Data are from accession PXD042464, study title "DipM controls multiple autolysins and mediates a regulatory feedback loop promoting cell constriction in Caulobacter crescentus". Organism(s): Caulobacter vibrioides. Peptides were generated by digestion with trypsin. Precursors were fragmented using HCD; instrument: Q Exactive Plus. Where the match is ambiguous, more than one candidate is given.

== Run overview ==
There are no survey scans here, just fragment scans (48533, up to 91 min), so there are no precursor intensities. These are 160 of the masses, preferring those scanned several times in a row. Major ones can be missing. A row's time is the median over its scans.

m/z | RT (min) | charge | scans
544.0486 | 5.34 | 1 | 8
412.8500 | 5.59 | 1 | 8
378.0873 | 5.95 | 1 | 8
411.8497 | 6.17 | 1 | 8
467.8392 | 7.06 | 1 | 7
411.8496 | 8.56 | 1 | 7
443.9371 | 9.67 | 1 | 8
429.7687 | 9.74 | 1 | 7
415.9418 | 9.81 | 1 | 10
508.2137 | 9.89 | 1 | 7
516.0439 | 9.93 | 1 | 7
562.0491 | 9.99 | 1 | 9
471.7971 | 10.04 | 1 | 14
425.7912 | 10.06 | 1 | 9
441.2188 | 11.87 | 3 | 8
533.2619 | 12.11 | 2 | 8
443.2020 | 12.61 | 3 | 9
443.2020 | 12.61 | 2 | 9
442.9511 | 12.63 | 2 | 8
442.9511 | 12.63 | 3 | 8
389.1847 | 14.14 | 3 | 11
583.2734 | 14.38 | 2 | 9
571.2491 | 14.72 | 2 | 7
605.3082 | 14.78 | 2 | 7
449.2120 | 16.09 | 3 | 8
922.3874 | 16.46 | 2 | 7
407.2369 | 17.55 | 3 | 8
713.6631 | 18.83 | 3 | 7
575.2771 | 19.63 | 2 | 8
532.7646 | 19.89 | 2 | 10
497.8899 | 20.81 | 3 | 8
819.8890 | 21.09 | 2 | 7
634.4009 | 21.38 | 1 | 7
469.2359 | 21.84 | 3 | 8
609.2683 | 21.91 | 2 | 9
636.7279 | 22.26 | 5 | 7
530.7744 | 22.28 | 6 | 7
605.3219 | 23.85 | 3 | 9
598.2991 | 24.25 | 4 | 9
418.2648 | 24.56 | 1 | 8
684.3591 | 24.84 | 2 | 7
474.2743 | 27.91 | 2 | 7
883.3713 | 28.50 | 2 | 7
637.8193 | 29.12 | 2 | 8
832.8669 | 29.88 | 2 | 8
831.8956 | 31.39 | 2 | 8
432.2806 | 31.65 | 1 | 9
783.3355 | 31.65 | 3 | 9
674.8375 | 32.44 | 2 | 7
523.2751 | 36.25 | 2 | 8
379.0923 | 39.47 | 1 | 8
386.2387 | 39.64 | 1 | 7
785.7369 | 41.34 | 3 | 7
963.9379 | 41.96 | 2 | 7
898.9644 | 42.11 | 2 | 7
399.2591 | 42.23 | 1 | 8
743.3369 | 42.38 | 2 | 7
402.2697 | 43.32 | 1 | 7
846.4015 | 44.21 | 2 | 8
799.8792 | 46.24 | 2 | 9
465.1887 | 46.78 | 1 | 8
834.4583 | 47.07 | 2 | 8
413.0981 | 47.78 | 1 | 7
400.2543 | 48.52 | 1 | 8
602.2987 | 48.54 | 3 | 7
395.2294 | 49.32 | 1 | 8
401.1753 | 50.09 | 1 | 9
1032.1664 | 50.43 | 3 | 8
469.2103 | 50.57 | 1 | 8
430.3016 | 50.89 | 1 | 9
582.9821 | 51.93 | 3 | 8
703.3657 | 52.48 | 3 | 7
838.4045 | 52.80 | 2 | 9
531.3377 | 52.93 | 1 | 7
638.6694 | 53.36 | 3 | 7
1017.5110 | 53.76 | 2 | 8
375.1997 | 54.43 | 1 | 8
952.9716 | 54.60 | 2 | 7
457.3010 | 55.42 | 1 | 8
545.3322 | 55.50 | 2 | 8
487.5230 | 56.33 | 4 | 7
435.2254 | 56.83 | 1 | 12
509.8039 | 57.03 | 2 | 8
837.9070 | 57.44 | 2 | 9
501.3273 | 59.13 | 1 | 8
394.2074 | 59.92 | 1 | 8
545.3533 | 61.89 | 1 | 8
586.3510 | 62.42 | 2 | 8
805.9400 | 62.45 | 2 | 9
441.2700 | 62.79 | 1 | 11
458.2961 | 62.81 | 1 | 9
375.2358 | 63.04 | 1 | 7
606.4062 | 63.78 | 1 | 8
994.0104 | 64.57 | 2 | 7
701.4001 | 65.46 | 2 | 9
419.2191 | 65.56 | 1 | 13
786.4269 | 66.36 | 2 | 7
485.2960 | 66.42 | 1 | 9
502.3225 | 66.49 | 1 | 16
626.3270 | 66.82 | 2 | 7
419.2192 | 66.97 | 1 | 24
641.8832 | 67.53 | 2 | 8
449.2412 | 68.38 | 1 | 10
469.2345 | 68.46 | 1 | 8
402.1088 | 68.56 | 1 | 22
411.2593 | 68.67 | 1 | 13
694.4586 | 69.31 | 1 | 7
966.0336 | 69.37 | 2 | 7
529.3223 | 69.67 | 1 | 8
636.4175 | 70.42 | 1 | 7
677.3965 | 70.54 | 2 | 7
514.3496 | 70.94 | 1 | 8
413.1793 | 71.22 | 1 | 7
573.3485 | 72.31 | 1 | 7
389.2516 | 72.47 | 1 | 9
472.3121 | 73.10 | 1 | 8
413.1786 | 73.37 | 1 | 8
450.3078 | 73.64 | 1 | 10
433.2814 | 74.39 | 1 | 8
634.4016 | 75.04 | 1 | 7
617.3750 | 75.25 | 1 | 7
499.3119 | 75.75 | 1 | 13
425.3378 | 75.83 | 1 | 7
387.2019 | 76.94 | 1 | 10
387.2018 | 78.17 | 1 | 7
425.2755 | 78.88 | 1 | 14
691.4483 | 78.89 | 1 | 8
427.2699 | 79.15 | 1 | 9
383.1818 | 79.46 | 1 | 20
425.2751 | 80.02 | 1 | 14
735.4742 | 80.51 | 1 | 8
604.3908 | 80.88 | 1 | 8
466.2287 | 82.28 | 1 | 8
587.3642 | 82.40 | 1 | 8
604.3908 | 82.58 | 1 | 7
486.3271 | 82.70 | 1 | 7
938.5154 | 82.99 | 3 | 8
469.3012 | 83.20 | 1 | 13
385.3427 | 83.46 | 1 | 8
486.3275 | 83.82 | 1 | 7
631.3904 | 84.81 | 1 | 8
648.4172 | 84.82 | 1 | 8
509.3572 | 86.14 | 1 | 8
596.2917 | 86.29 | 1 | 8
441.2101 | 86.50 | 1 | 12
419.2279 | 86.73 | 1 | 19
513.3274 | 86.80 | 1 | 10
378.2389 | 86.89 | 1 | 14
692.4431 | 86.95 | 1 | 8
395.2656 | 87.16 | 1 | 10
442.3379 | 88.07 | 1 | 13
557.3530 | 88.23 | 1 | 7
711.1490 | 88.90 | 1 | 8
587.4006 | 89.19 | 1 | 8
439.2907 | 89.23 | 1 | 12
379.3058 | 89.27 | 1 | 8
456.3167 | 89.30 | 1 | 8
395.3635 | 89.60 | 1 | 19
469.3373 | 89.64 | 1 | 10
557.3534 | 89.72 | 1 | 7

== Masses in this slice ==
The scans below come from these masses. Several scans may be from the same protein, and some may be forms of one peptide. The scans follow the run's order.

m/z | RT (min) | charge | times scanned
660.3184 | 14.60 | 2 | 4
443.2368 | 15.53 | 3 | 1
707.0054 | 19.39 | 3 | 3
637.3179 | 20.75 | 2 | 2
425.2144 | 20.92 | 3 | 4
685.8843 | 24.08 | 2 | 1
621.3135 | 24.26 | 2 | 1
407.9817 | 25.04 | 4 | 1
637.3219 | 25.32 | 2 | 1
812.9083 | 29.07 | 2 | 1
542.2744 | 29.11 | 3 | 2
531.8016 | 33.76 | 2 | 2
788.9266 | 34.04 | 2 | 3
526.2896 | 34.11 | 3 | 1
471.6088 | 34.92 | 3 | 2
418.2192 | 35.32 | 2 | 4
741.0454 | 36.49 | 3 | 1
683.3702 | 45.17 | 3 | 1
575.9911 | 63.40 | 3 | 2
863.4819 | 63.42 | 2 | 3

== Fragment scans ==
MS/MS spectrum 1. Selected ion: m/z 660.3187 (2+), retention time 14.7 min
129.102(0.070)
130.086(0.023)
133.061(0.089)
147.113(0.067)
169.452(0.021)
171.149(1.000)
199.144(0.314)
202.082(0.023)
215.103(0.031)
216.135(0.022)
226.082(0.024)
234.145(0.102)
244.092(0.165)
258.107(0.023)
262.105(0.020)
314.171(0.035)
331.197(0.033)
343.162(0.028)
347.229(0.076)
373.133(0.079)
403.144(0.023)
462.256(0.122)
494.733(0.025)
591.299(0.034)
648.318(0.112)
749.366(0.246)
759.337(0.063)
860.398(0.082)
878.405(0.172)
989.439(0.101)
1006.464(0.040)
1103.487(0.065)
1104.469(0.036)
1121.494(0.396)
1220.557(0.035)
Peptide: VVDQETGEDLSK
Estimated probability: 99%
Peak assignments:
129.102(0.070) "y1-H2O"
130.086(0.023) "y1-NH3"
133.061(0.089) "n/a"
147.113(0.067) "y1"
169.452(0.021) "n/a"
171.149(1.000) "a2"
199.144(0.314) "b2"
202.082(0.023) "n/a"
215.103(0.031) "VD internal"
216.135(0.022) "y2-H2O"
226.082(0.024) "n/a"
234.145(0.102) "y2"
244.092(0.165) "DQ internal"
258.107(0.023) "QE internal"
262.105(0.020) "n/a"
314.171(0.035) "b3"
331.197(0.033) "n/a"
343.162(0.028) "VDQ internal"
347.229(0.076) "y3"
373.133(0.079) "DQE internal"
403.144(0.023) "TGED internal"
462.256(0.122) "y4"
494.733(0.025) "y9-H2O++"
591.299(0.034) "y5"
648.318(0.112) "y6"
749.366(0.246) "y7"
759.337(0.063) "n/a"
860.398(0.082) "y8-H2O"
878.405(0.172) "y8"
989.439(0.101) "y9-NH3"
1006.464(0.040) "y9"
1103.487(0.065) "y10-H2O"
1104.469(0.036) "y10-NH3"
1121.494(0.396) "y10"
1220.557(0.035) "y11"

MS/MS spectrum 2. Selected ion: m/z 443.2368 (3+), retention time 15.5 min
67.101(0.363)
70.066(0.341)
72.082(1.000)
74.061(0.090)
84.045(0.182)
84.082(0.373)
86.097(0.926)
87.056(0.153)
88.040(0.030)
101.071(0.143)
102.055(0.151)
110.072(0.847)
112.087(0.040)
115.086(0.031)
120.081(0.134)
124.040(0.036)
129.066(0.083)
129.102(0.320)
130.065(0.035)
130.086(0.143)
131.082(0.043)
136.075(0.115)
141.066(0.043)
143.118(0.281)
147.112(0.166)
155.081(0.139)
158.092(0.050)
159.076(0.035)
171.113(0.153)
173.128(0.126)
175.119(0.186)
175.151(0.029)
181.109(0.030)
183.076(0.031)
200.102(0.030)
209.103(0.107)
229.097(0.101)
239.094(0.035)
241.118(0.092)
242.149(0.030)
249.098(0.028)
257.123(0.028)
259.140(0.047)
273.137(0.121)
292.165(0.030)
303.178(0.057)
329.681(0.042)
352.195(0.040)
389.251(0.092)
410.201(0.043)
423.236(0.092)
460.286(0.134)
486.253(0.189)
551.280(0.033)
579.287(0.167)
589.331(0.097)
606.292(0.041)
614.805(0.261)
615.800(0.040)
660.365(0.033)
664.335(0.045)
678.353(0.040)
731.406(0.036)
Peptide: AGPDKQAAEALTR
Estimated probability: 99%
Peak assignments:
67.101(0.363) "n/a"
70.066(0.341) "immonium P"
72.082(1.000) "n/a"
74.061(0.090) "immonium T"
84.045(0.182) "immonium E-H2O"
84.082(0.373) "immonium K-NH3"
86.097(0.926) "immonium L/I"
87.056(0.153) "n/a"
88.040(0.030) "immonium D"
101.071(0.143) "a2"
102.055(0.151) "immonium E"
110.072(0.847) "n/a"
112.087(0.040) "immonium R-NH3"
115.086(0.031) "n/a"
120.081(0.134) "n/a"
124.040(0.036) "n/a"
129.066(0.083) "b2"
129.102(0.320) "n/a"
130.065(0.035) "n/a"
130.086(0.143) "n/a"
131.082(0.043) "n/a"
136.075(0.115) "n/a"
141.066(0.043) "n/a"
143.118(0.281) "n/a"
147.112(0.166) "n/a"
155.081(0.139) "n/a"
158.092(0.050) "y1-NH3"
159.076(0.035) "n/a"
171.113(0.153) "n/a"
173.128(0.126) "n/a"
175.119(0.186) "y1"
175.151(0.029) "n/a"
181.109(0.030) "n/a"
183.076(0.031) "n/a"
200.102(0.030) "n/a"
209.103(0.107) "n/a"
229.097(0.101) "n/a"
239.094(0.035) "n/a"
241.118(0.092) "n/a"
242.149(0.030) "n/a"
249.098(0.028) "n/a"
257.123(0.028) "n/a"
259.140(0.047) "y2-NH3"
273.137(0.121) "n/a"
292.165(0.030) "n/a"
303.178(0.057) "n/a"
329.681(0.042) "n/a"
352.195(0.040) "n/a"
389.251(0.092) "y3"
410.201(0.043) "n/a"
423.236(0.092) "n/a"
460.286(0.134) "y4"
486.253(0.189) "n/a"
551.280(0.033) "n/a"
579.287(0.167) "b6-H2O"
589.331(0.097) "y5"
606.292(0.041) "n/a"
614.805(0.261) "n/a"
615.800(0.040) "n/a"
660.365(0.033) "y6"
664.335(0.045) "n/a"
678.353(0.040) "n/a"
731.406(0.036) "y7"

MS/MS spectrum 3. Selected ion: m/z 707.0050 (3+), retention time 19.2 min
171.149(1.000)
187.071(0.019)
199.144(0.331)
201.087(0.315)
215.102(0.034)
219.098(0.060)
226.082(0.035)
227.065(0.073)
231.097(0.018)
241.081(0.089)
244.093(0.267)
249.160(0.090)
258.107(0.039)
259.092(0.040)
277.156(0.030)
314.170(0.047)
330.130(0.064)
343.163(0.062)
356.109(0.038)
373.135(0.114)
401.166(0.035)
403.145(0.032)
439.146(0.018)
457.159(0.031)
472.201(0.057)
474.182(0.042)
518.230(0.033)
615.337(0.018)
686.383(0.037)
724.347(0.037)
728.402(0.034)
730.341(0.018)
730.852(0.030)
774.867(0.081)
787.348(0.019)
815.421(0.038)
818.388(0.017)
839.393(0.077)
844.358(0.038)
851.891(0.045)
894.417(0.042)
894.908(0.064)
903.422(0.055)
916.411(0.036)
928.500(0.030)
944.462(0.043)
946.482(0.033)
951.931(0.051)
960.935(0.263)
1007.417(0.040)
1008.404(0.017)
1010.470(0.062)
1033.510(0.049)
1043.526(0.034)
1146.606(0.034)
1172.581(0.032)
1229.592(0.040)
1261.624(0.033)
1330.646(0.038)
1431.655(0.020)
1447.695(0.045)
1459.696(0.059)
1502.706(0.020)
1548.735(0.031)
Relative to scan 1, this peptide measures about 799.37 Da heavier. Shared peaks include scan 1's b2 and b3. Moved by the same mass: that scan's y1 to 946.482 (y9 here), y2 to 1033.510 (y10 here), y3 to 1146.606 (y11 here), y4 to 1261.624 (y12 here), y6 to 1447.695 (y14 here).
Peptide: VVDQETGEDLSKKEAAAEEA
Estimated probability: 99%
Peak assignments:
171.149(1.000) "a2"
187.071(0.019) "GE internal"
199.144(0.331) "b2"
201.087(0.315) "y2-H2O"
215.102(0.034) "VD internal"
219.098(0.060) "y2"
226.082(0.035) "n/a"
227.065(0.073) "n/a"
231.097(0.018) "ET internal"
241.081(0.089) "EE-H2O internal"
244.093(0.267) "DQ internal"
249.160(0.090) "n/a"
258.107(0.039) "QE internal"
259.092(0.040) "EE internal"
277.156(0.030) "n/a"
314.170(0.047) "b3"
330.130(0.064) "y3-H2O"
343.163(0.062) "VDQ internal"
356.109(0.038) "n/a"
373.135(0.114) "DQE internal"
401.166(0.035) "y4-H2O"
403.145(0.032) "TGED internal"
439.146(0.018) "n/a"
457.159(0.031) "n/a"
472.201(0.057) "y5-H2O"
474.182(0.042) "DQET internal"
518.230(0.033) "n/a"
615.337(0.018) "n/a"
686.383(0.037) "n/a"
724.347(0.037) "y14++"
728.402(0.034) "n/a"
730.341(0.018) "n/a"
730.852(0.030) "n/a"
774.867(0.081) "y15++"
787.348(0.019) "n/a"
815.421(0.038) "n/a"
818.388(0.017) "y8"
839.393(0.077) "y16++"
844.358(0.038) "n/a"
851.891(0.045) "n/a"
894.417(0.042) "y17-H2O++"
894.908(0.064) "y17-NH3++"
903.422(0.055) "y17++"
916.411(0.036) "n/a"
928.500(0.030) "n/a"
944.462(0.043) "n/a"
946.482(0.033) "y9"
951.931(0.051) "y18-H2O++"
960.935(0.263) "y18++"
1007.417(0.040) "n/a"
1008.404(0.017) "n/a"
1010.470(0.062) "y19++"
1033.510(0.049) "y10"
1043.526(0.034) "n/a"
1146.606(0.034) "y11"
1172.581(0.032) "n/a"
1229.592(0.040) "n/a"
1261.624(0.033) "y12"
1330.646(0.038) "n/a"
1431.655(0.020) "n/a"
1447.695(0.045) "y14"
1459.696(0.059) "n/a"
1502.706(0.020) "n/a"
1548.735(0.031) "y15"

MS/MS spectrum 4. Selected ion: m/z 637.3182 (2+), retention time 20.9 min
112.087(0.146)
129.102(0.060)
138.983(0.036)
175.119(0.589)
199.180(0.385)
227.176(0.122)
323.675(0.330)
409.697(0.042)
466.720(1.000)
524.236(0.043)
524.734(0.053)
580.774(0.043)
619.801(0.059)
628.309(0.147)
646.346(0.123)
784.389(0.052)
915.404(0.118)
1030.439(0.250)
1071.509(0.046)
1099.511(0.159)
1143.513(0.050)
Peptide: LLDNGDRWER
Estimated probability: 99%
Peak assignments:
112.087(0.146) "immonium R-NH3"
129.102(0.060) "n/a"
138.983(0.036) "n/a"
175.119(0.589) "y1"
199.180(0.385) "a2"
227.176(0.122) "b2"
323.675(0.330) "n/a"
409.697(0.042) "y6++"
466.720(1.000) "y7++"
524.236(0.043) "y8++"
524.734(0.053) "y8++ iso1"
580.774(0.043) "y9++"
619.801(0.059) "n/a"
628.309(0.147) "precursor-H2O++"
646.346(0.123) "y4"
784.389(0.052) "b7"
915.404(0.118) "y7-NH3"
1030.439(0.250) "y8-NH3"
1071.509(0.046) "n/a"
1099.511(0.159) "b9"
1143.513(0.050) "y9-NH3"

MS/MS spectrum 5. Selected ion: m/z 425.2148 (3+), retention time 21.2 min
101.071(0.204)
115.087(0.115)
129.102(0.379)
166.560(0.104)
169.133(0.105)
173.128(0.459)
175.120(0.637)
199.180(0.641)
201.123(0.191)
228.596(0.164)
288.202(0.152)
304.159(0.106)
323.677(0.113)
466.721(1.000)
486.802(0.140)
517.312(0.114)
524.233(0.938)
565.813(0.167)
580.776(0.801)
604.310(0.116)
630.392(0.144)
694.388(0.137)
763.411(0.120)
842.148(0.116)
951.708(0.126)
Same neutral mass as scan 4, at another charge and at about the same time. Shared peaks include scan 4's y1, y7++, y8++ and y9++.
Peptide: LLDNGDRWER
Estimated probability: 99%
Peak assignments:
101.071(0.204) "n/a"
115.087(0.115) "n/a"
129.102(0.379) "n/a"
166.560(0.104) "n/a"
169.133(0.105) "n/a"
173.128(0.459) "n/a"
175.120(0.637) "y1"
199.180(0.641) "a2"
201.123(0.191) "n/a"
228.596(0.164) "n/a"
288.202(0.152) "n/a"
304.159(0.106) "y2"
323.677(0.113) "y4++"
466.721(1.000) "y7++"
486.802(0.140) "n/a"
517.312(0.114) "n/a"
524.233(0.938) "y8++"
565.813(0.167) "n/a"
580.776(0.801) "y9++"
604.310(0.116) "n/a"
630.392(0.144) "n/a"
694.388(0.137) "n/a"
763.411(0.120) "n/a"
842.148(0.116) "n/a"
951.708(0.126) "n/a"

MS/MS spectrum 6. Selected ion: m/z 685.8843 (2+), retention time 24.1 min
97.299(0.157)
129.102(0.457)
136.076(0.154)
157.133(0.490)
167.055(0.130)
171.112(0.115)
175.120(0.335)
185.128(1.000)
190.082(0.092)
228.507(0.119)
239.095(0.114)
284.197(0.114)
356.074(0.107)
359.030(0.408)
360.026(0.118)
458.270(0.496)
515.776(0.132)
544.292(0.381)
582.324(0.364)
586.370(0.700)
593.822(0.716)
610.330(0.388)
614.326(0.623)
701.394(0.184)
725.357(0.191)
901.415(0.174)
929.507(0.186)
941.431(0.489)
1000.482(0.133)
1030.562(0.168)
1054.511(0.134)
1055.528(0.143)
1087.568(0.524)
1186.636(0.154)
Peptide: LAVGTDIDKPSVR
Estimated probability: 99%
Peak assignments:
97.299(0.157) "n/a"
129.102(0.457) "n/a"
136.076(0.154) "n/a"
157.133(0.490) "a2"
167.055(0.130) "n/a"
171.112(0.115) "AV internal"
175.120(0.335) "y1"
185.128(1.000) "b2"
190.082(0.092) "n/a"
228.507(0.119) "n/a"
239.095(0.114) "n/a"
284.197(0.114) "b3"
356.074(0.107) "n/a"
359.030(0.408) "n/a"
360.026(0.118) "n/a"
458.270(0.496) "y4"
515.776(0.132) "y9++"
544.292(0.381) "y10++"
582.324(0.364) "n/a"
586.370(0.700) "y5"
593.822(0.716) "y11++"
610.330(0.388) "n/a"
614.326(0.623) "n/a"
701.394(0.184) "y6"
725.357(0.191) "n/a"
901.415(0.174) "n/a"
929.507(0.186) "y8"
941.431(0.489) "n/a"
1000.482(0.133) "n/a"
1030.562(0.168) "y9"
1054.511(0.134) "n/a"
1055.528(0.143) "n/a"
1087.568(0.524) "y10"
1186.636(0.154) "y11"

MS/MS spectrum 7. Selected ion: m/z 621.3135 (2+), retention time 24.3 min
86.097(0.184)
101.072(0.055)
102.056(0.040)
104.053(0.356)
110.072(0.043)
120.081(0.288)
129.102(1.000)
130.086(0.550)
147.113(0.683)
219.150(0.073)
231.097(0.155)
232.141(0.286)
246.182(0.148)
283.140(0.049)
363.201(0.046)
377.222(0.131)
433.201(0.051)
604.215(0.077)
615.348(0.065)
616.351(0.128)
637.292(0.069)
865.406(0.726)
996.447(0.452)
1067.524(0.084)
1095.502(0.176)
Peptide: TTRYDIDMVK
Estimated probability: 90%
Peak assignments:
86.097(0.184) "immonium L/I"
101.072(0.055) "n/a"
102.056(0.040) "n/a"
104.053(0.356) "immonium M"
110.072(0.043) "n/a"
120.081(0.288) "n/a"
129.102(1.000) "y1-H2O"
130.086(0.550) "y1-NH3"
147.113(0.683) "y1"
219.150(0.073) "n/a"
231.097(0.155) "n/a"
232.141(0.286) "n/a"
246.182(0.148) "y2"
283.140(0.049) "n/a"
363.201(0.046) "n/a"
377.222(0.131) "y3"
433.201(0.051) "n/a"
604.215(0.077) "n/a"
615.348(0.065) "n/a"
616.351(0.128) "n/a"
637.292(0.069) "b5"
865.406(0.726) "b7"
996.447(0.452) "b8"
1067.524(0.084) "n/a"
1095.502(0.176) "n/a"

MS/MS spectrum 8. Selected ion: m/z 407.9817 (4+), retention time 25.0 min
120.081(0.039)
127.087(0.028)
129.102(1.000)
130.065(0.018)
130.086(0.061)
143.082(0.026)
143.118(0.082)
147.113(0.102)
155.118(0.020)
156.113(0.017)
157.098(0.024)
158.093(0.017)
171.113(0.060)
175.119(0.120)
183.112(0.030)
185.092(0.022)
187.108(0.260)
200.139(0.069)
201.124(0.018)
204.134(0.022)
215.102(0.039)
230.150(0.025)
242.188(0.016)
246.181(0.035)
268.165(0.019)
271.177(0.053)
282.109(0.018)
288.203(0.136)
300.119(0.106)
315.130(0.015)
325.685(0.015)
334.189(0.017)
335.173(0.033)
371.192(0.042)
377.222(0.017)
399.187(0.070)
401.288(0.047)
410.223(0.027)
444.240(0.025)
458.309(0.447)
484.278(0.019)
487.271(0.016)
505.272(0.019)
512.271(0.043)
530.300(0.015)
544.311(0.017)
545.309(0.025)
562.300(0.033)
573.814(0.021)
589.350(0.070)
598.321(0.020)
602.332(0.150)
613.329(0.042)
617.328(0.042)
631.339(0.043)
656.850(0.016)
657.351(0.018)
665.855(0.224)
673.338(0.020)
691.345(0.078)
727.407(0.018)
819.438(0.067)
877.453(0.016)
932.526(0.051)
Peptide: VAKPSDVLKEGQMVK
Estimated probability: 99%
Peak assignments:
120.081(0.039) "n/a"
127.087(0.028) "n/a"
129.102(1.000) "y1-H2O"
130.065(0.018) "n/a"
130.086(0.061) "y1-NH3"
143.082(0.026) "n/a"
143.118(0.082) "a2"
147.113(0.102) "y1"
155.118(0.020) "n/a"
156.113(0.017) "n/a"
157.098(0.024) "n/a"
158.093(0.017) "n/a"
171.113(0.060) "b2"
175.119(0.120) "n/a"
183.112(0.030) "n/a"
185.092(0.022) "n/a"
187.108(0.260) "n/a"
200.139(0.069) "n/a"
201.124(0.018) "n/a"
204.134(0.022) "n/a"
215.102(0.039) "n/a"
230.150(0.025) "n/a"
242.188(0.016) "n/a"
246.181(0.035) "y2"
268.165(0.019) "n/a"
271.177(0.053) "n/a"
282.109(0.018) "PSD-H2O internal"
288.203(0.136) "n/a"
300.119(0.106) "PSD internal"
315.130(0.015) "EGQ internal"
325.685(0.015) "n/a"
334.189(0.017) "n/a"
335.173(0.033) "n/a"
371.192(0.042) "n/a"
377.222(0.017) "y3"
399.187(0.070) "PSDV internal"
401.288(0.047) "n/a"
410.223(0.027) "y7++"
444.240(0.025) "y12+++"
458.309(0.447) "n/a"
484.278(0.019) "n/a"
487.271(0.016) "y4-H2O"
505.272(0.019) "n/a"
512.271(0.043) "PSDVL internal"
530.300(0.015) "n/a"
544.311(0.017) "n/a"
545.309(0.025) "n/a"
562.300(0.033) "y5"
573.814(0.021) "y10++"
589.350(0.070) "n/a"
598.321(0.020) "b6"
602.332(0.150) "n/a"
613.329(0.042) "n/a"
617.328(0.042) "y11++"
631.339(0.043) "n/a"
656.850(0.016) "y12-H2O++"
657.351(0.018) "y12-H2O++ iso1"
665.855(0.224) "y12++"
673.338(0.020) "y6-H2O"
691.345(0.078) "y6"
727.407(0.018) "n/a"
819.438(0.067) "y7"
877.453(0.016) "n/a"
932.526(0.051) "y8"

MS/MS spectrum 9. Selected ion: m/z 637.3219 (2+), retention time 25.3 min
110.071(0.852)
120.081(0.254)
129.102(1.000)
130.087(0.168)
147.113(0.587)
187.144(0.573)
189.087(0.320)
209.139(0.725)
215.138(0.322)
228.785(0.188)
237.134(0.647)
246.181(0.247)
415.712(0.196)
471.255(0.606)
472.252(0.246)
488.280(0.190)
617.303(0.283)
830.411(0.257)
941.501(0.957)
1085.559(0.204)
Peptide: TSGSPDQLIAER
Estimated probability: 90%
Peak assignments:
110.071(0.852) "n/a"
120.081(0.254) "n/a"
129.102(1.000) "n/a"
130.087(0.168) "n/a"
147.113(0.587) "n/a"
187.144(0.573) "n/a"
189.087(0.320) "b2"
209.139(0.725) "n/a"
215.138(0.322) "n/a"
228.785(0.188) "n/a"
237.134(0.647) "n/a"
246.181(0.247) "n/a"
415.712(0.196) "n/a"
471.255(0.606) "y8++"
472.252(0.246) "n/a"
488.280(0.190) "y4"
617.303(0.283) "n/a"
830.411(0.257) "n/a"
941.501(0.957) "y8"
1085.559(0.204) "y10"

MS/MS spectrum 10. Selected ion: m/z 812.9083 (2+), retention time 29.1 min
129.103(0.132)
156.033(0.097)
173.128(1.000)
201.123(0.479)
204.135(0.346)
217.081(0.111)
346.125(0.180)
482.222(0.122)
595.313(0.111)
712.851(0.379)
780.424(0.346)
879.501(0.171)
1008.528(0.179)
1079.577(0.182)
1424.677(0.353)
Peptide: SITDEAEVGKIYDGK
Estimated probability: 99%
Peak assignments:
129.103(0.132) "y1-H2O"
156.033(0.097) "n/a"
173.128(1.000) "a2"
201.123(0.479) "b2"
204.135(0.346) "y2"
217.081(0.111) "TD internal"
346.125(0.180) "TDE internal"
482.222(0.122) "y4"
595.313(0.111) "y5"
712.851(0.379) "y13++"
780.424(0.346) "y7"
879.501(0.171) "y8"
1008.528(0.179) "y9"
1079.577(0.182) "y10"
1424.677(0.353) "y13"

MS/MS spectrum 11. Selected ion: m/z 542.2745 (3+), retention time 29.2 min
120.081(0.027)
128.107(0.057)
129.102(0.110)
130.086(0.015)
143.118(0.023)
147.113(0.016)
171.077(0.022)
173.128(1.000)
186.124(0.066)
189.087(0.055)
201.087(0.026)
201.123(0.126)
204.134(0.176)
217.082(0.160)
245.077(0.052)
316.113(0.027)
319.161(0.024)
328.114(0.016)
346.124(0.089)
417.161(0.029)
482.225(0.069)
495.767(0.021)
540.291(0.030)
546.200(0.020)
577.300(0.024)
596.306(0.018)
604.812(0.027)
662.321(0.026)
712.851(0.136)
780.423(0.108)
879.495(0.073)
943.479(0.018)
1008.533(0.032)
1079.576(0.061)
The same neutral mass as scan 10, at another charge and at about the same time. The peaks in common include scan 10's b2, y2, y4, y7, y8, y9, y10 and y13++.
Peptide: SITDEAEVGKIYDGK
Estimated probability: 99%
Peak assignments:
120.081(0.027) "n/a"
128.107(0.057) "n/a"
129.102(0.110) "y1-H2O"
130.086(0.015) "y1-NH3"
143.118(0.023) "n/a"
147.113(0.016) "y1"
171.077(0.022) "n/a"
173.128(1.000) "a2"
186.124(0.066) "y2-H2O"
189.087(0.055) "TD-CO internal"
201.087(0.026) "EA internal"
201.123(0.126) "b2"
204.134(0.176) "y2"
217.082(0.160) "TD internal"
245.077(0.052) "DE internal"
316.113(0.027) "DEA internal"
319.161(0.024) "y3"
328.114(0.016) "TDE-H2O internal"
346.124(0.089) "TDE internal"
417.161(0.029) "TDEA internal"
482.225(0.069) "y4"
495.767(0.021) "y9-H2O++"
540.291(0.030) "y10++"
546.200(0.020) "n/a"
577.300(0.024) "y5-H2O"
596.306(0.018) "n/a"
604.812(0.027) "y11++"
662.321(0.026) "y12++"
712.851(0.136) "y13++"
780.423(0.108) "y7"
879.495(0.073) "y8"
943.479(0.018) "n/a"
1008.533(0.032) "y9"
1079.576(0.061) "y10"

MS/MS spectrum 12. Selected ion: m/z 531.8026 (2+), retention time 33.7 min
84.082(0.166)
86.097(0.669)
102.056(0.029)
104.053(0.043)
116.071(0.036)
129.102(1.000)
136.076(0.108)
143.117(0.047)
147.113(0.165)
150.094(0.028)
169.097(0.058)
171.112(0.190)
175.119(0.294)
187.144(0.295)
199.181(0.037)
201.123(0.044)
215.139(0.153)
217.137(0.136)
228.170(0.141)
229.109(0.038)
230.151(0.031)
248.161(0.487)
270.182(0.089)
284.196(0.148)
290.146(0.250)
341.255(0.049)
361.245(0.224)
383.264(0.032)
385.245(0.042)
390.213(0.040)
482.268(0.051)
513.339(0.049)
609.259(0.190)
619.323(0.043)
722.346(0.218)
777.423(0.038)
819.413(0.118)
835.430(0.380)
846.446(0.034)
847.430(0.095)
Peptide: VKLLGFDDR
Estimated probability: 99%
Peak assignments:
84.082(0.166) "immonium K-NH3"
86.097(0.669) "immonium L/I"
102.056(0.029) "n/a"
104.053(0.043) "n/a"
116.071(0.036) "n/a"
129.102(1.000) "n/a"
136.076(0.108) "n/a"
143.117(0.047) "n/a"
147.113(0.165) "n/a"
150.094(0.028) "n/a"
169.097(0.058) "n/a"
171.112(0.190) "n/a"
175.119(0.294) "y1"
187.144(0.295) "n/a"
199.181(0.037) "n/a"
201.123(0.044) "n/a"
215.139(0.153) "n/a"
217.137(0.136) "n/a"
228.170(0.141) "b2"
229.109(0.038) "n/a"
230.151(0.031) "n/a"
248.161(0.487) "n/a"
270.182(0.089) "n/a"
284.196(0.148) "LLG internal"
290.146(0.250) "y2"
341.255(0.049) "b3"
361.245(0.224) "n/a"
383.264(0.032) "n/a"
385.245(0.042) "n/a"
390.213(0.040) "n/a"
482.268(0.051) "y8++"
513.339(0.049) "n/a"
609.259(0.190) "y5"
619.323(0.043) "n/a"
722.346(0.218) "y6"
777.423(0.038) "n/a"
819.413(0.118) "n/a"
835.430(0.380) "y7"
846.446(0.034) "n/a"
847.430(0.095) "n/a"

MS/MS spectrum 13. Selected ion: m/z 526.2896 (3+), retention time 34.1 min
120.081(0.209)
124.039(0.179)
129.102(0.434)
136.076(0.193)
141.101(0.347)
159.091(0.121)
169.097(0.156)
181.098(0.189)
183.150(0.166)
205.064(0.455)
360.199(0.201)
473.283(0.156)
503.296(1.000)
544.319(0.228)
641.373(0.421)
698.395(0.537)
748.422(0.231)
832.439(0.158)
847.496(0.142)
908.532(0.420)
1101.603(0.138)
Peptide: AGSATPSPPIGPALGQR
Estimated probability: 90%
Peak assignments:
120.081(0.209) "n/a"
124.039(0.179) "n/a"
129.102(0.434) "n/a"
136.076(0.193) "n/a"
141.101(0.347) "PA-CO internal"
159.091(0.121) "n/a"
169.097(0.156) "PA internal"
181.098(0.189) "n/a"
183.150(0.166) "n/a"
205.064(0.455) "n/a"
360.199(0.201) "y3"
473.283(0.156) "y4"
503.296(1.000) "y10++"
544.319(0.228) "y5"
641.373(0.421) "y6"
698.395(0.537) "y7"
748.422(0.231) "n/a"
832.439(0.158) "n/a"
847.496(0.142) "n/a"
908.532(0.420) "y9"
1101.603(0.138) "n/a"

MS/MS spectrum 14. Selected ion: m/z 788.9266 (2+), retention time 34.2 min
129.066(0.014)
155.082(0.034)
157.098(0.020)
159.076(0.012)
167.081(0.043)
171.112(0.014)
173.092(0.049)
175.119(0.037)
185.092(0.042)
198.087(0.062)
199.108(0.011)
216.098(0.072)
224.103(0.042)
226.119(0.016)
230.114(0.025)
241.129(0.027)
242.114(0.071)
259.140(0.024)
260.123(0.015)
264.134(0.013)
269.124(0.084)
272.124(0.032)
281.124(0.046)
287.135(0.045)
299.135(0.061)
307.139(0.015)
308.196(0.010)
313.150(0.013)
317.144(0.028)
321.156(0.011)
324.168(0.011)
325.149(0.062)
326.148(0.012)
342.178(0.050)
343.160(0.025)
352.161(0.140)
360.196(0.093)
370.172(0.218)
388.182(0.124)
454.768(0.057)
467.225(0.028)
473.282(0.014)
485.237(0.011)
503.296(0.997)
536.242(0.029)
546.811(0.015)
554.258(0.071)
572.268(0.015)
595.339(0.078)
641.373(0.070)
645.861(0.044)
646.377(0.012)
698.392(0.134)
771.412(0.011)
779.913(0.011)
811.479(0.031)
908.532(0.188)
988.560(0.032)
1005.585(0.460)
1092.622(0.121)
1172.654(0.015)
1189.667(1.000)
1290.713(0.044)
Same neutral mass as scan 13, in a different charge state and at about the same time. The peaks in common include scan 13's y3, y4, y6, y7, y9 and y10++.
Peptide: AGSATPSPPIGPALGQR
Estimated probability: 99%
Peak assignments:
129.066(0.014) "b2"
155.082(0.034) "GP internal"
157.098(0.020) "PS-CO internal"
159.076(0.012) "SA internal"
167.081(0.043) "PS-H2O internal"
171.112(0.014) "IG internal"
173.092(0.049) "AT internal"
175.119(0.037) "y1"
185.092(0.042) "PS internal"
198.087(0.062) "b3-H2O"
199.108(0.011) "TP internal"
216.098(0.072) "b3"
224.103(0.042) "n/a"
226.119(0.016) "GPA internal"
230.114(0.025) "n/a"
241.129(0.027) "n/a"
242.114(0.071) "SAT-H2O internal"
259.140(0.024) "a4"
260.123(0.015) "SAT internal"
264.134(0.013) "n/a"
269.124(0.084) "b4-H2O"
272.124(0.032) "n/a"
281.124(0.046) "n/a"
287.135(0.045) "b4"
299.135(0.061) "n/a"
307.139(0.015) "n/a"
308.196(0.010) "PPI internal"
313.150(0.013) "n/a"
317.144(0.028) "GSAT internal"
321.156(0.011) "n/a"
324.168(0.011) "n/a"
325.149(0.062) "n/a"
326.148(0.012) "n/a"
342.178(0.050) "n/a"
343.160(0.025) "n/a"
352.161(0.140) "n/a"
360.196(0.093) "y3"
370.172(0.218) "b5-H2O"
388.182(0.124) "b5"
454.768(0.057) "y9++"
467.225(0.028) "b6-H2O"
473.282(0.014) "y4"
485.237(0.011) "b6"
503.296(0.997) "y10++"
536.242(0.029) "n/a"
546.811(0.015) "y11++"
554.258(0.071) "b7-H2O"
572.268(0.015) "b7"
595.339(0.078) "y12++"
641.373(0.070) "y6"
645.861(0.044) "y13++"
646.377(0.012) "n/a"
698.392(0.134) "y7"
771.412(0.011) "n/a"
779.913(0.011) "precursor-H2O++"
811.479(0.031) "y8"
908.532(0.188) "y9"
988.560(0.032) "y10-NH3"
1005.585(0.460) "y10"
1092.622(0.121) "y11"
1172.654(0.015) "n/a"
1189.667(1.000) "y12"
1290.713(0.044) "y13"

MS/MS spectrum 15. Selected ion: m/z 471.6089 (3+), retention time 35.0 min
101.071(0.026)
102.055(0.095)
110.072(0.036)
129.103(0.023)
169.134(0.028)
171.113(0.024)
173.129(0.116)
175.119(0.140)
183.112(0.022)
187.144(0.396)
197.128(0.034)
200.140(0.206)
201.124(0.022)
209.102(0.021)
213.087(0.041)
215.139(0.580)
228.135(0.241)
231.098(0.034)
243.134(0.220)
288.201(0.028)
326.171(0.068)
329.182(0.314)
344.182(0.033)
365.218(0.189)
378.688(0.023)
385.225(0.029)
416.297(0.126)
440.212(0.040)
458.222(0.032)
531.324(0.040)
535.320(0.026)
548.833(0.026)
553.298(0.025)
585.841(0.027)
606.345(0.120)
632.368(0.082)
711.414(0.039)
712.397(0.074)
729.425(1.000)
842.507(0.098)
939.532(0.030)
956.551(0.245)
Peptide: IETINIPTDKIR
Estimated probability: 99%
Peak assignments:
101.071(0.026) "n/a"
102.055(0.095) "immonium E"
110.072(0.036) "n/a"
129.103(0.023) "n/a"
169.134(0.028) "n/a"
171.113(0.024) "n/a"
173.129(0.116) "n/a"
175.119(0.140) "y1"
183.112(0.022) "n/a"
187.144(0.396) "n/a"
197.128(0.034) "n/a"
200.140(0.206) "y3-NH3++"
201.124(0.022) "n/a"
209.102(0.021) "n/a"
213.087(0.041) "ET-H2O internal"
215.139(0.580) "a2"
228.135(0.241) "IN internal"
231.098(0.034) "ET internal"
243.134(0.220) "b2"
288.201(0.028) "y2"
326.171(0.068) "b3-H2O"
329.182(0.314) "TIN internal"
344.182(0.033) "b3"
365.218(0.189) "y6++"
378.688(0.023) "n/a"
385.225(0.029) "n/a"
416.297(0.126) "y3"
440.212(0.040) "n/a"
458.222(0.032) "ETIN internal"
531.324(0.040) "y4"
535.320(0.026) "y9++"
548.833(0.026) "n/a"
553.298(0.025) "b5-H2O"
585.841(0.027) "y10++"
606.345(0.120) "n/a"
632.368(0.082) "y5"
711.414(0.039) "y6-H2O"
712.397(0.074) "y6-NH3"
729.425(1.000) "y6"
842.507(0.098) "y7"
939.532(0.030) "y8-NH3"
956.551(0.245) "y8"

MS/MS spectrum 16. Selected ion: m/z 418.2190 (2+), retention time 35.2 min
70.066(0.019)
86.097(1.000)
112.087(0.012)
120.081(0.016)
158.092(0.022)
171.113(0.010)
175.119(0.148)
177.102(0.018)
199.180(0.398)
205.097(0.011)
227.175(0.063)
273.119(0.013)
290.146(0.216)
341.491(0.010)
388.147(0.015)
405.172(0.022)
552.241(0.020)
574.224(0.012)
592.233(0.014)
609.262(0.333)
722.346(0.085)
Compared with scan 12, the neutral mass is about 227.17 Da lighter. Recurring here: scan 12's y1, y2, y5 and y6.
Peptide: LLGFDDR
Estimated probability: 99%
Peak assignments:
70.066(0.019) "n/a"
86.097(1.000) "immonium L/I"
112.087(0.012) "immonium R-NH3"
120.081(0.016) "immonium F"
158.092(0.022) "y1-NH3"
171.113(0.010) "LG internal"
175.119(0.148) "y1"
177.102(0.018) "GF-CO internal"
199.180(0.398) "a2"
205.097(0.011) "GF internal"
227.175(0.063) "b2"
273.119(0.013) "y2-NH3"
290.146(0.216) "y2"
341.491(0.010) "n/a"
388.147(0.015) "y3-NH3"
405.172(0.022) "y3"
552.241(0.020) "y4"
574.224(0.012) "n/a"
592.233(0.014) "y5-NH3"
609.262(0.333) "y5"
722.346(0.085) "y6"

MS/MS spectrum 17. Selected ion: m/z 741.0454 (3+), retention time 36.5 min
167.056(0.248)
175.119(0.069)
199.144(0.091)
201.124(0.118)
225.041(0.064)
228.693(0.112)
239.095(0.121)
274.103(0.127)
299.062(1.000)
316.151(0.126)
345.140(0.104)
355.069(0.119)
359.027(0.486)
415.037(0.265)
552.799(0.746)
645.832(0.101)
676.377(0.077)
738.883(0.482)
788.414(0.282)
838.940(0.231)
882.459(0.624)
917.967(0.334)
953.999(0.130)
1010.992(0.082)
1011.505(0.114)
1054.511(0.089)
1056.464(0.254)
Peptide: LSDAASTVSVADGSAGRPLSGFR
Estimated probability: 99%
Peak assignments:
167.056(0.248) "n/a"
175.119(0.069) "y1"
199.144(0.091) "n/a"
201.124(0.118) "b2"
225.041(0.064) "n/a"
228.693(0.112) "n/a"
239.095(0.121) "n/a"
274.103(0.127) "SDA internal"
299.062(1.000) "n/a"
316.151(0.126) "b3"
345.140(0.104) "SDAA internal"
355.069(0.119) "n/a"
359.027(0.486) "n/a"
415.037(0.265) "n/a"
552.799(0.746) "y11++"
645.832(0.101) "y13++"
676.377(0.077) "y6"
738.883(0.482) "y15++"
788.414(0.282) "y16++"
838.940(0.231) "y17++"
882.459(0.624) "y18++"
917.967(0.334) "y19++"
953.999(0.130) "n/a"
1010.992(0.082) "n/a"
1011.505(0.114) "n/a"
1054.511(0.089) "n/a"
1056.464(0.254) "n/a"

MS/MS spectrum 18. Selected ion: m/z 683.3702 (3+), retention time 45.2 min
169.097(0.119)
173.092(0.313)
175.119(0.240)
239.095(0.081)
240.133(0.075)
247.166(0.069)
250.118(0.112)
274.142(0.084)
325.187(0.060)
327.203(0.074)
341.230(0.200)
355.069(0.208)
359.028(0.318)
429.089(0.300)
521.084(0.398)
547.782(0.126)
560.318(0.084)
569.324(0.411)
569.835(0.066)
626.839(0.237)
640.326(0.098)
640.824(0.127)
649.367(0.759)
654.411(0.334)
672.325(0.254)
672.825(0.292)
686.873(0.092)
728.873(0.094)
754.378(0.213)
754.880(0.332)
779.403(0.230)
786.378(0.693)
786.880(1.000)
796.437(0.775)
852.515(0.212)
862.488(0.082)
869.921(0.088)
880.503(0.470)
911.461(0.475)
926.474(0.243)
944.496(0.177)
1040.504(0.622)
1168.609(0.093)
Peptide: ALRPMLPTKEDFPYTIR
Estimated probability: 99%
Peak assignments:
169.097(0.119) "n/a"
173.092(0.313) "n/a"
175.119(0.240) "y1"
239.095(0.081) "n/a"
240.133(0.075) "n/a"
247.166(0.069) "n/a"
250.118(0.112) "n/a"
274.142(0.084) "n/a"
325.187(0.060) "y5++"
327.203(0.074) "PTK internal"
341.230(0.200) "b3"
355.069(0.208) "n/a"
359.028(0.318) "n/a"
429.089(0.300) "n/a"
521.084(0.398) "n/a"
547.782(0.126) "n/a"
560.318(0.084) "b10-H2O++"
569.324(0.411) "b5"
569.835(0.066) "n/a"
626.839(0.237) "b11++"
640.326(0.098) "n/a"
640.824(0.127) "n/a"
649.367(0.759) "y5"
654.411(0.334) "n/a"
672.325(0.254) "n/a"
672.825(0.292) "n/a"
686.873(0.092) "n/a"
728.873(0.094) "n/a"
754.378(0.213) "n/a"
754.880(0.332) "n/a"
779.403(0.230) "y6-NH3"
786.378(0.693) "n/a"
786.880(1.000) "n/a"
796.437(0.775) "y6"
852.515(0.212) "a8"
862.488(0.082) "n/a"
869.921(0.088) "n/a"
880.503(0.470) "b8"
911.461(0.475) "y7"
926.474(0.243) "n/a"
944.496(0.177) "n/a"
1040.504(0.622) "y8"
1168.609(0.093) "y9"

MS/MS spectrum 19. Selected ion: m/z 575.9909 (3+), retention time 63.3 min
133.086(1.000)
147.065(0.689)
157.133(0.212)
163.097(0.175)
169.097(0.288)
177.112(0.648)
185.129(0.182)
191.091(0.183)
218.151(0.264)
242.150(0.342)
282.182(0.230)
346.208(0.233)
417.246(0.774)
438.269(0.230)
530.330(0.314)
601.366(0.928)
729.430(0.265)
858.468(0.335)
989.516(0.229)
Peptide: IAGITPAIMEQALAQAK
Estimated probability: 99%
Peak assignments:
133.086(1.000) "n/a"
147.065(0.689) "n/a"
157.133(0.212) "a2"
163.097(0.175) "n/a"
169.097(0.288) "PA internal"
177.112(0.648) "n/a"
185.129(0.182) "b2"
191.091(0.183) "n/a"
218.151(0.264) "y2"
242.150(0.342) "b3"
282.182(0.230) "PAI internal"
346.208(0.233) "y3"
417.246(0.774) "y4"
438.269(0.230) "b5-H2O"
530.330(0.314) "y5"
601.366(0.928) "y6"
729.430(0.265) "y7"
858.468(0.335) "y8"
989.516(0.229) "y9"

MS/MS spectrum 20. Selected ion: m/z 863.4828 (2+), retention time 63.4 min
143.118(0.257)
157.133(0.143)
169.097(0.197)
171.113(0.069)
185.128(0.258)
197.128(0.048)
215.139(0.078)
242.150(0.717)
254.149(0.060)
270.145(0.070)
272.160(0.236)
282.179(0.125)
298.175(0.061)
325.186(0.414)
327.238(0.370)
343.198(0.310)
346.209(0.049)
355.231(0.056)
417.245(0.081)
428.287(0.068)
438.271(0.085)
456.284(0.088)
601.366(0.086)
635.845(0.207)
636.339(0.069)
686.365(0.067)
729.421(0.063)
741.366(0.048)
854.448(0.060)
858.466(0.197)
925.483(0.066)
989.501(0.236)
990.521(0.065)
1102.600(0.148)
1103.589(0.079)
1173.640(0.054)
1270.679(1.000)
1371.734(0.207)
The same neutral mass as scan 19, in a different charge state and at about the same time. Recurring here: that scan's b2, b3, y3, y4, y6, y7, y8 and y9.
Peptide: IAGITPAIMEQALAQAK
Estimated probability: 99%
Peak assignments:
143.118(0.257) "GI-CO internal"
157.133(0.143) "a2"
169.097(0.197) "PA internal"
171.113(0.069) "GI internal"
185.128(0.258) "b2"
197.128(0.048) "IT-H2O internal"
215.139(0.078) "IT internal"
242.150(0.717) "b3"
254.149(0.060) "GIT-H2O internal"
270.145(0.070) "TPA internal"
272.160(0.236) "GIT internal"
282.179(0.125) "PAI internal"
298.175(0.061) "n/a"
325.186(0.414) "n/a"
327.238(0.370) "a4"
343.198(0.310) "AGIT internal"
346.209(0.049) "y3"
355.231(0.056) "b4"
417.245(0.081) "y4"
428.287(0.068) "a5"
438.271(0.085) "b5-H2O"
456.284(0.088) "b5"
601.366(0.086) "y6"
635.845(0.207) "y12++"
636.339(0.069) "n/a"
686.365(0.067) "y13++"
729.421(0.063) "y7"
741.366(0.048) "n/a"
854.448(0.060) "n/a"
858.466(0.197) "y8"
925.483(0.066) "n/a"
989.501(0.236) "y9"
990.521(0.065) "n/a"
1102.600(0.148) "y10"
1103.589(0.079) "n/a"
1173.640(0.054) "y11"
1270.679(1.000) "y12"
1371.734(0.207) "y13"

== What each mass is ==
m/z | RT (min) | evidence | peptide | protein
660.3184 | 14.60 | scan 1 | VVDQETGEDLSK | pnp
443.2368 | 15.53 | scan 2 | AGPDKQAAEALTR | DNA-directed DNA polymerase (A0A0H3CCP5)
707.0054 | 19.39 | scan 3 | VVDQETGEDLSKKEAAAEEA | pnp
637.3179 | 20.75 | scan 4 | LLDNGDRWER | nuoI
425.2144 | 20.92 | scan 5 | LLDNGDRWER | nuoI
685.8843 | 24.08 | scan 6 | LAVGTDIDKPSVR | prmA
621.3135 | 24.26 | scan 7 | TTRYDIDMVK | nuoI
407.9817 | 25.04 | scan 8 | VAKPSDVLKEGQMVK | pnp
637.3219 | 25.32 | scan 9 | TSGSPDQLIAER | DNA-directed DNA polymerase (A0A0H3CCP5)
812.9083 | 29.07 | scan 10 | SITDEAEVGKIYDGK | pnp
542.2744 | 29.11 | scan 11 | SITDEAEVGKIYDGK | pnp
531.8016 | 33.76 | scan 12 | VKLLGFDDR | pnp
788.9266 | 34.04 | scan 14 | AGSATPSPPIGPALGQR | rplK
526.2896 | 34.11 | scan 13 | AGSATPSPPIGPALGQR | rplK
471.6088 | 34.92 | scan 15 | IETINIPTDKIR | pnp
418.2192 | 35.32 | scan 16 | LLGFDDR | pnp
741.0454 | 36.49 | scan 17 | LSDAASTVSVADGSAGRPLSGFR | fzlC
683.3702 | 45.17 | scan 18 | ALRPMLPTKEDFPYTIR | pnp
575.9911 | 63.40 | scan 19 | IAGITPAIMEQALAQAK | pnp
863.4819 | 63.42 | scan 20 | IAGITPAIMEQALAQAK | pnp

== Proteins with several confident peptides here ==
- Scans 1, 3, 8, 10, 11, 12, 15, 16, 18, 19 and 20: 9 peptides of Polyribonucleotide nucleotidyltransferase (pnp, B8GWZ0). These scans cover residues 412-428, 513-529, 557-568, 616-630, 661-684 and 693-712 of its 712 residues.
- Scans 2 and 9: 2 peptides of DNA-directed DNA polymerase (CCNA_03867, A0A0H3CCP5). These scans cover residues 94-106 and 325-336 of its 350 residues.
- Scans 4, 5 and 7: 2 peptides of NADH-quinone oxidoreductase subunit I (nuoI, Q9A6Y4). These scans cover residues 93-102 and 141-150 of its 163 residues.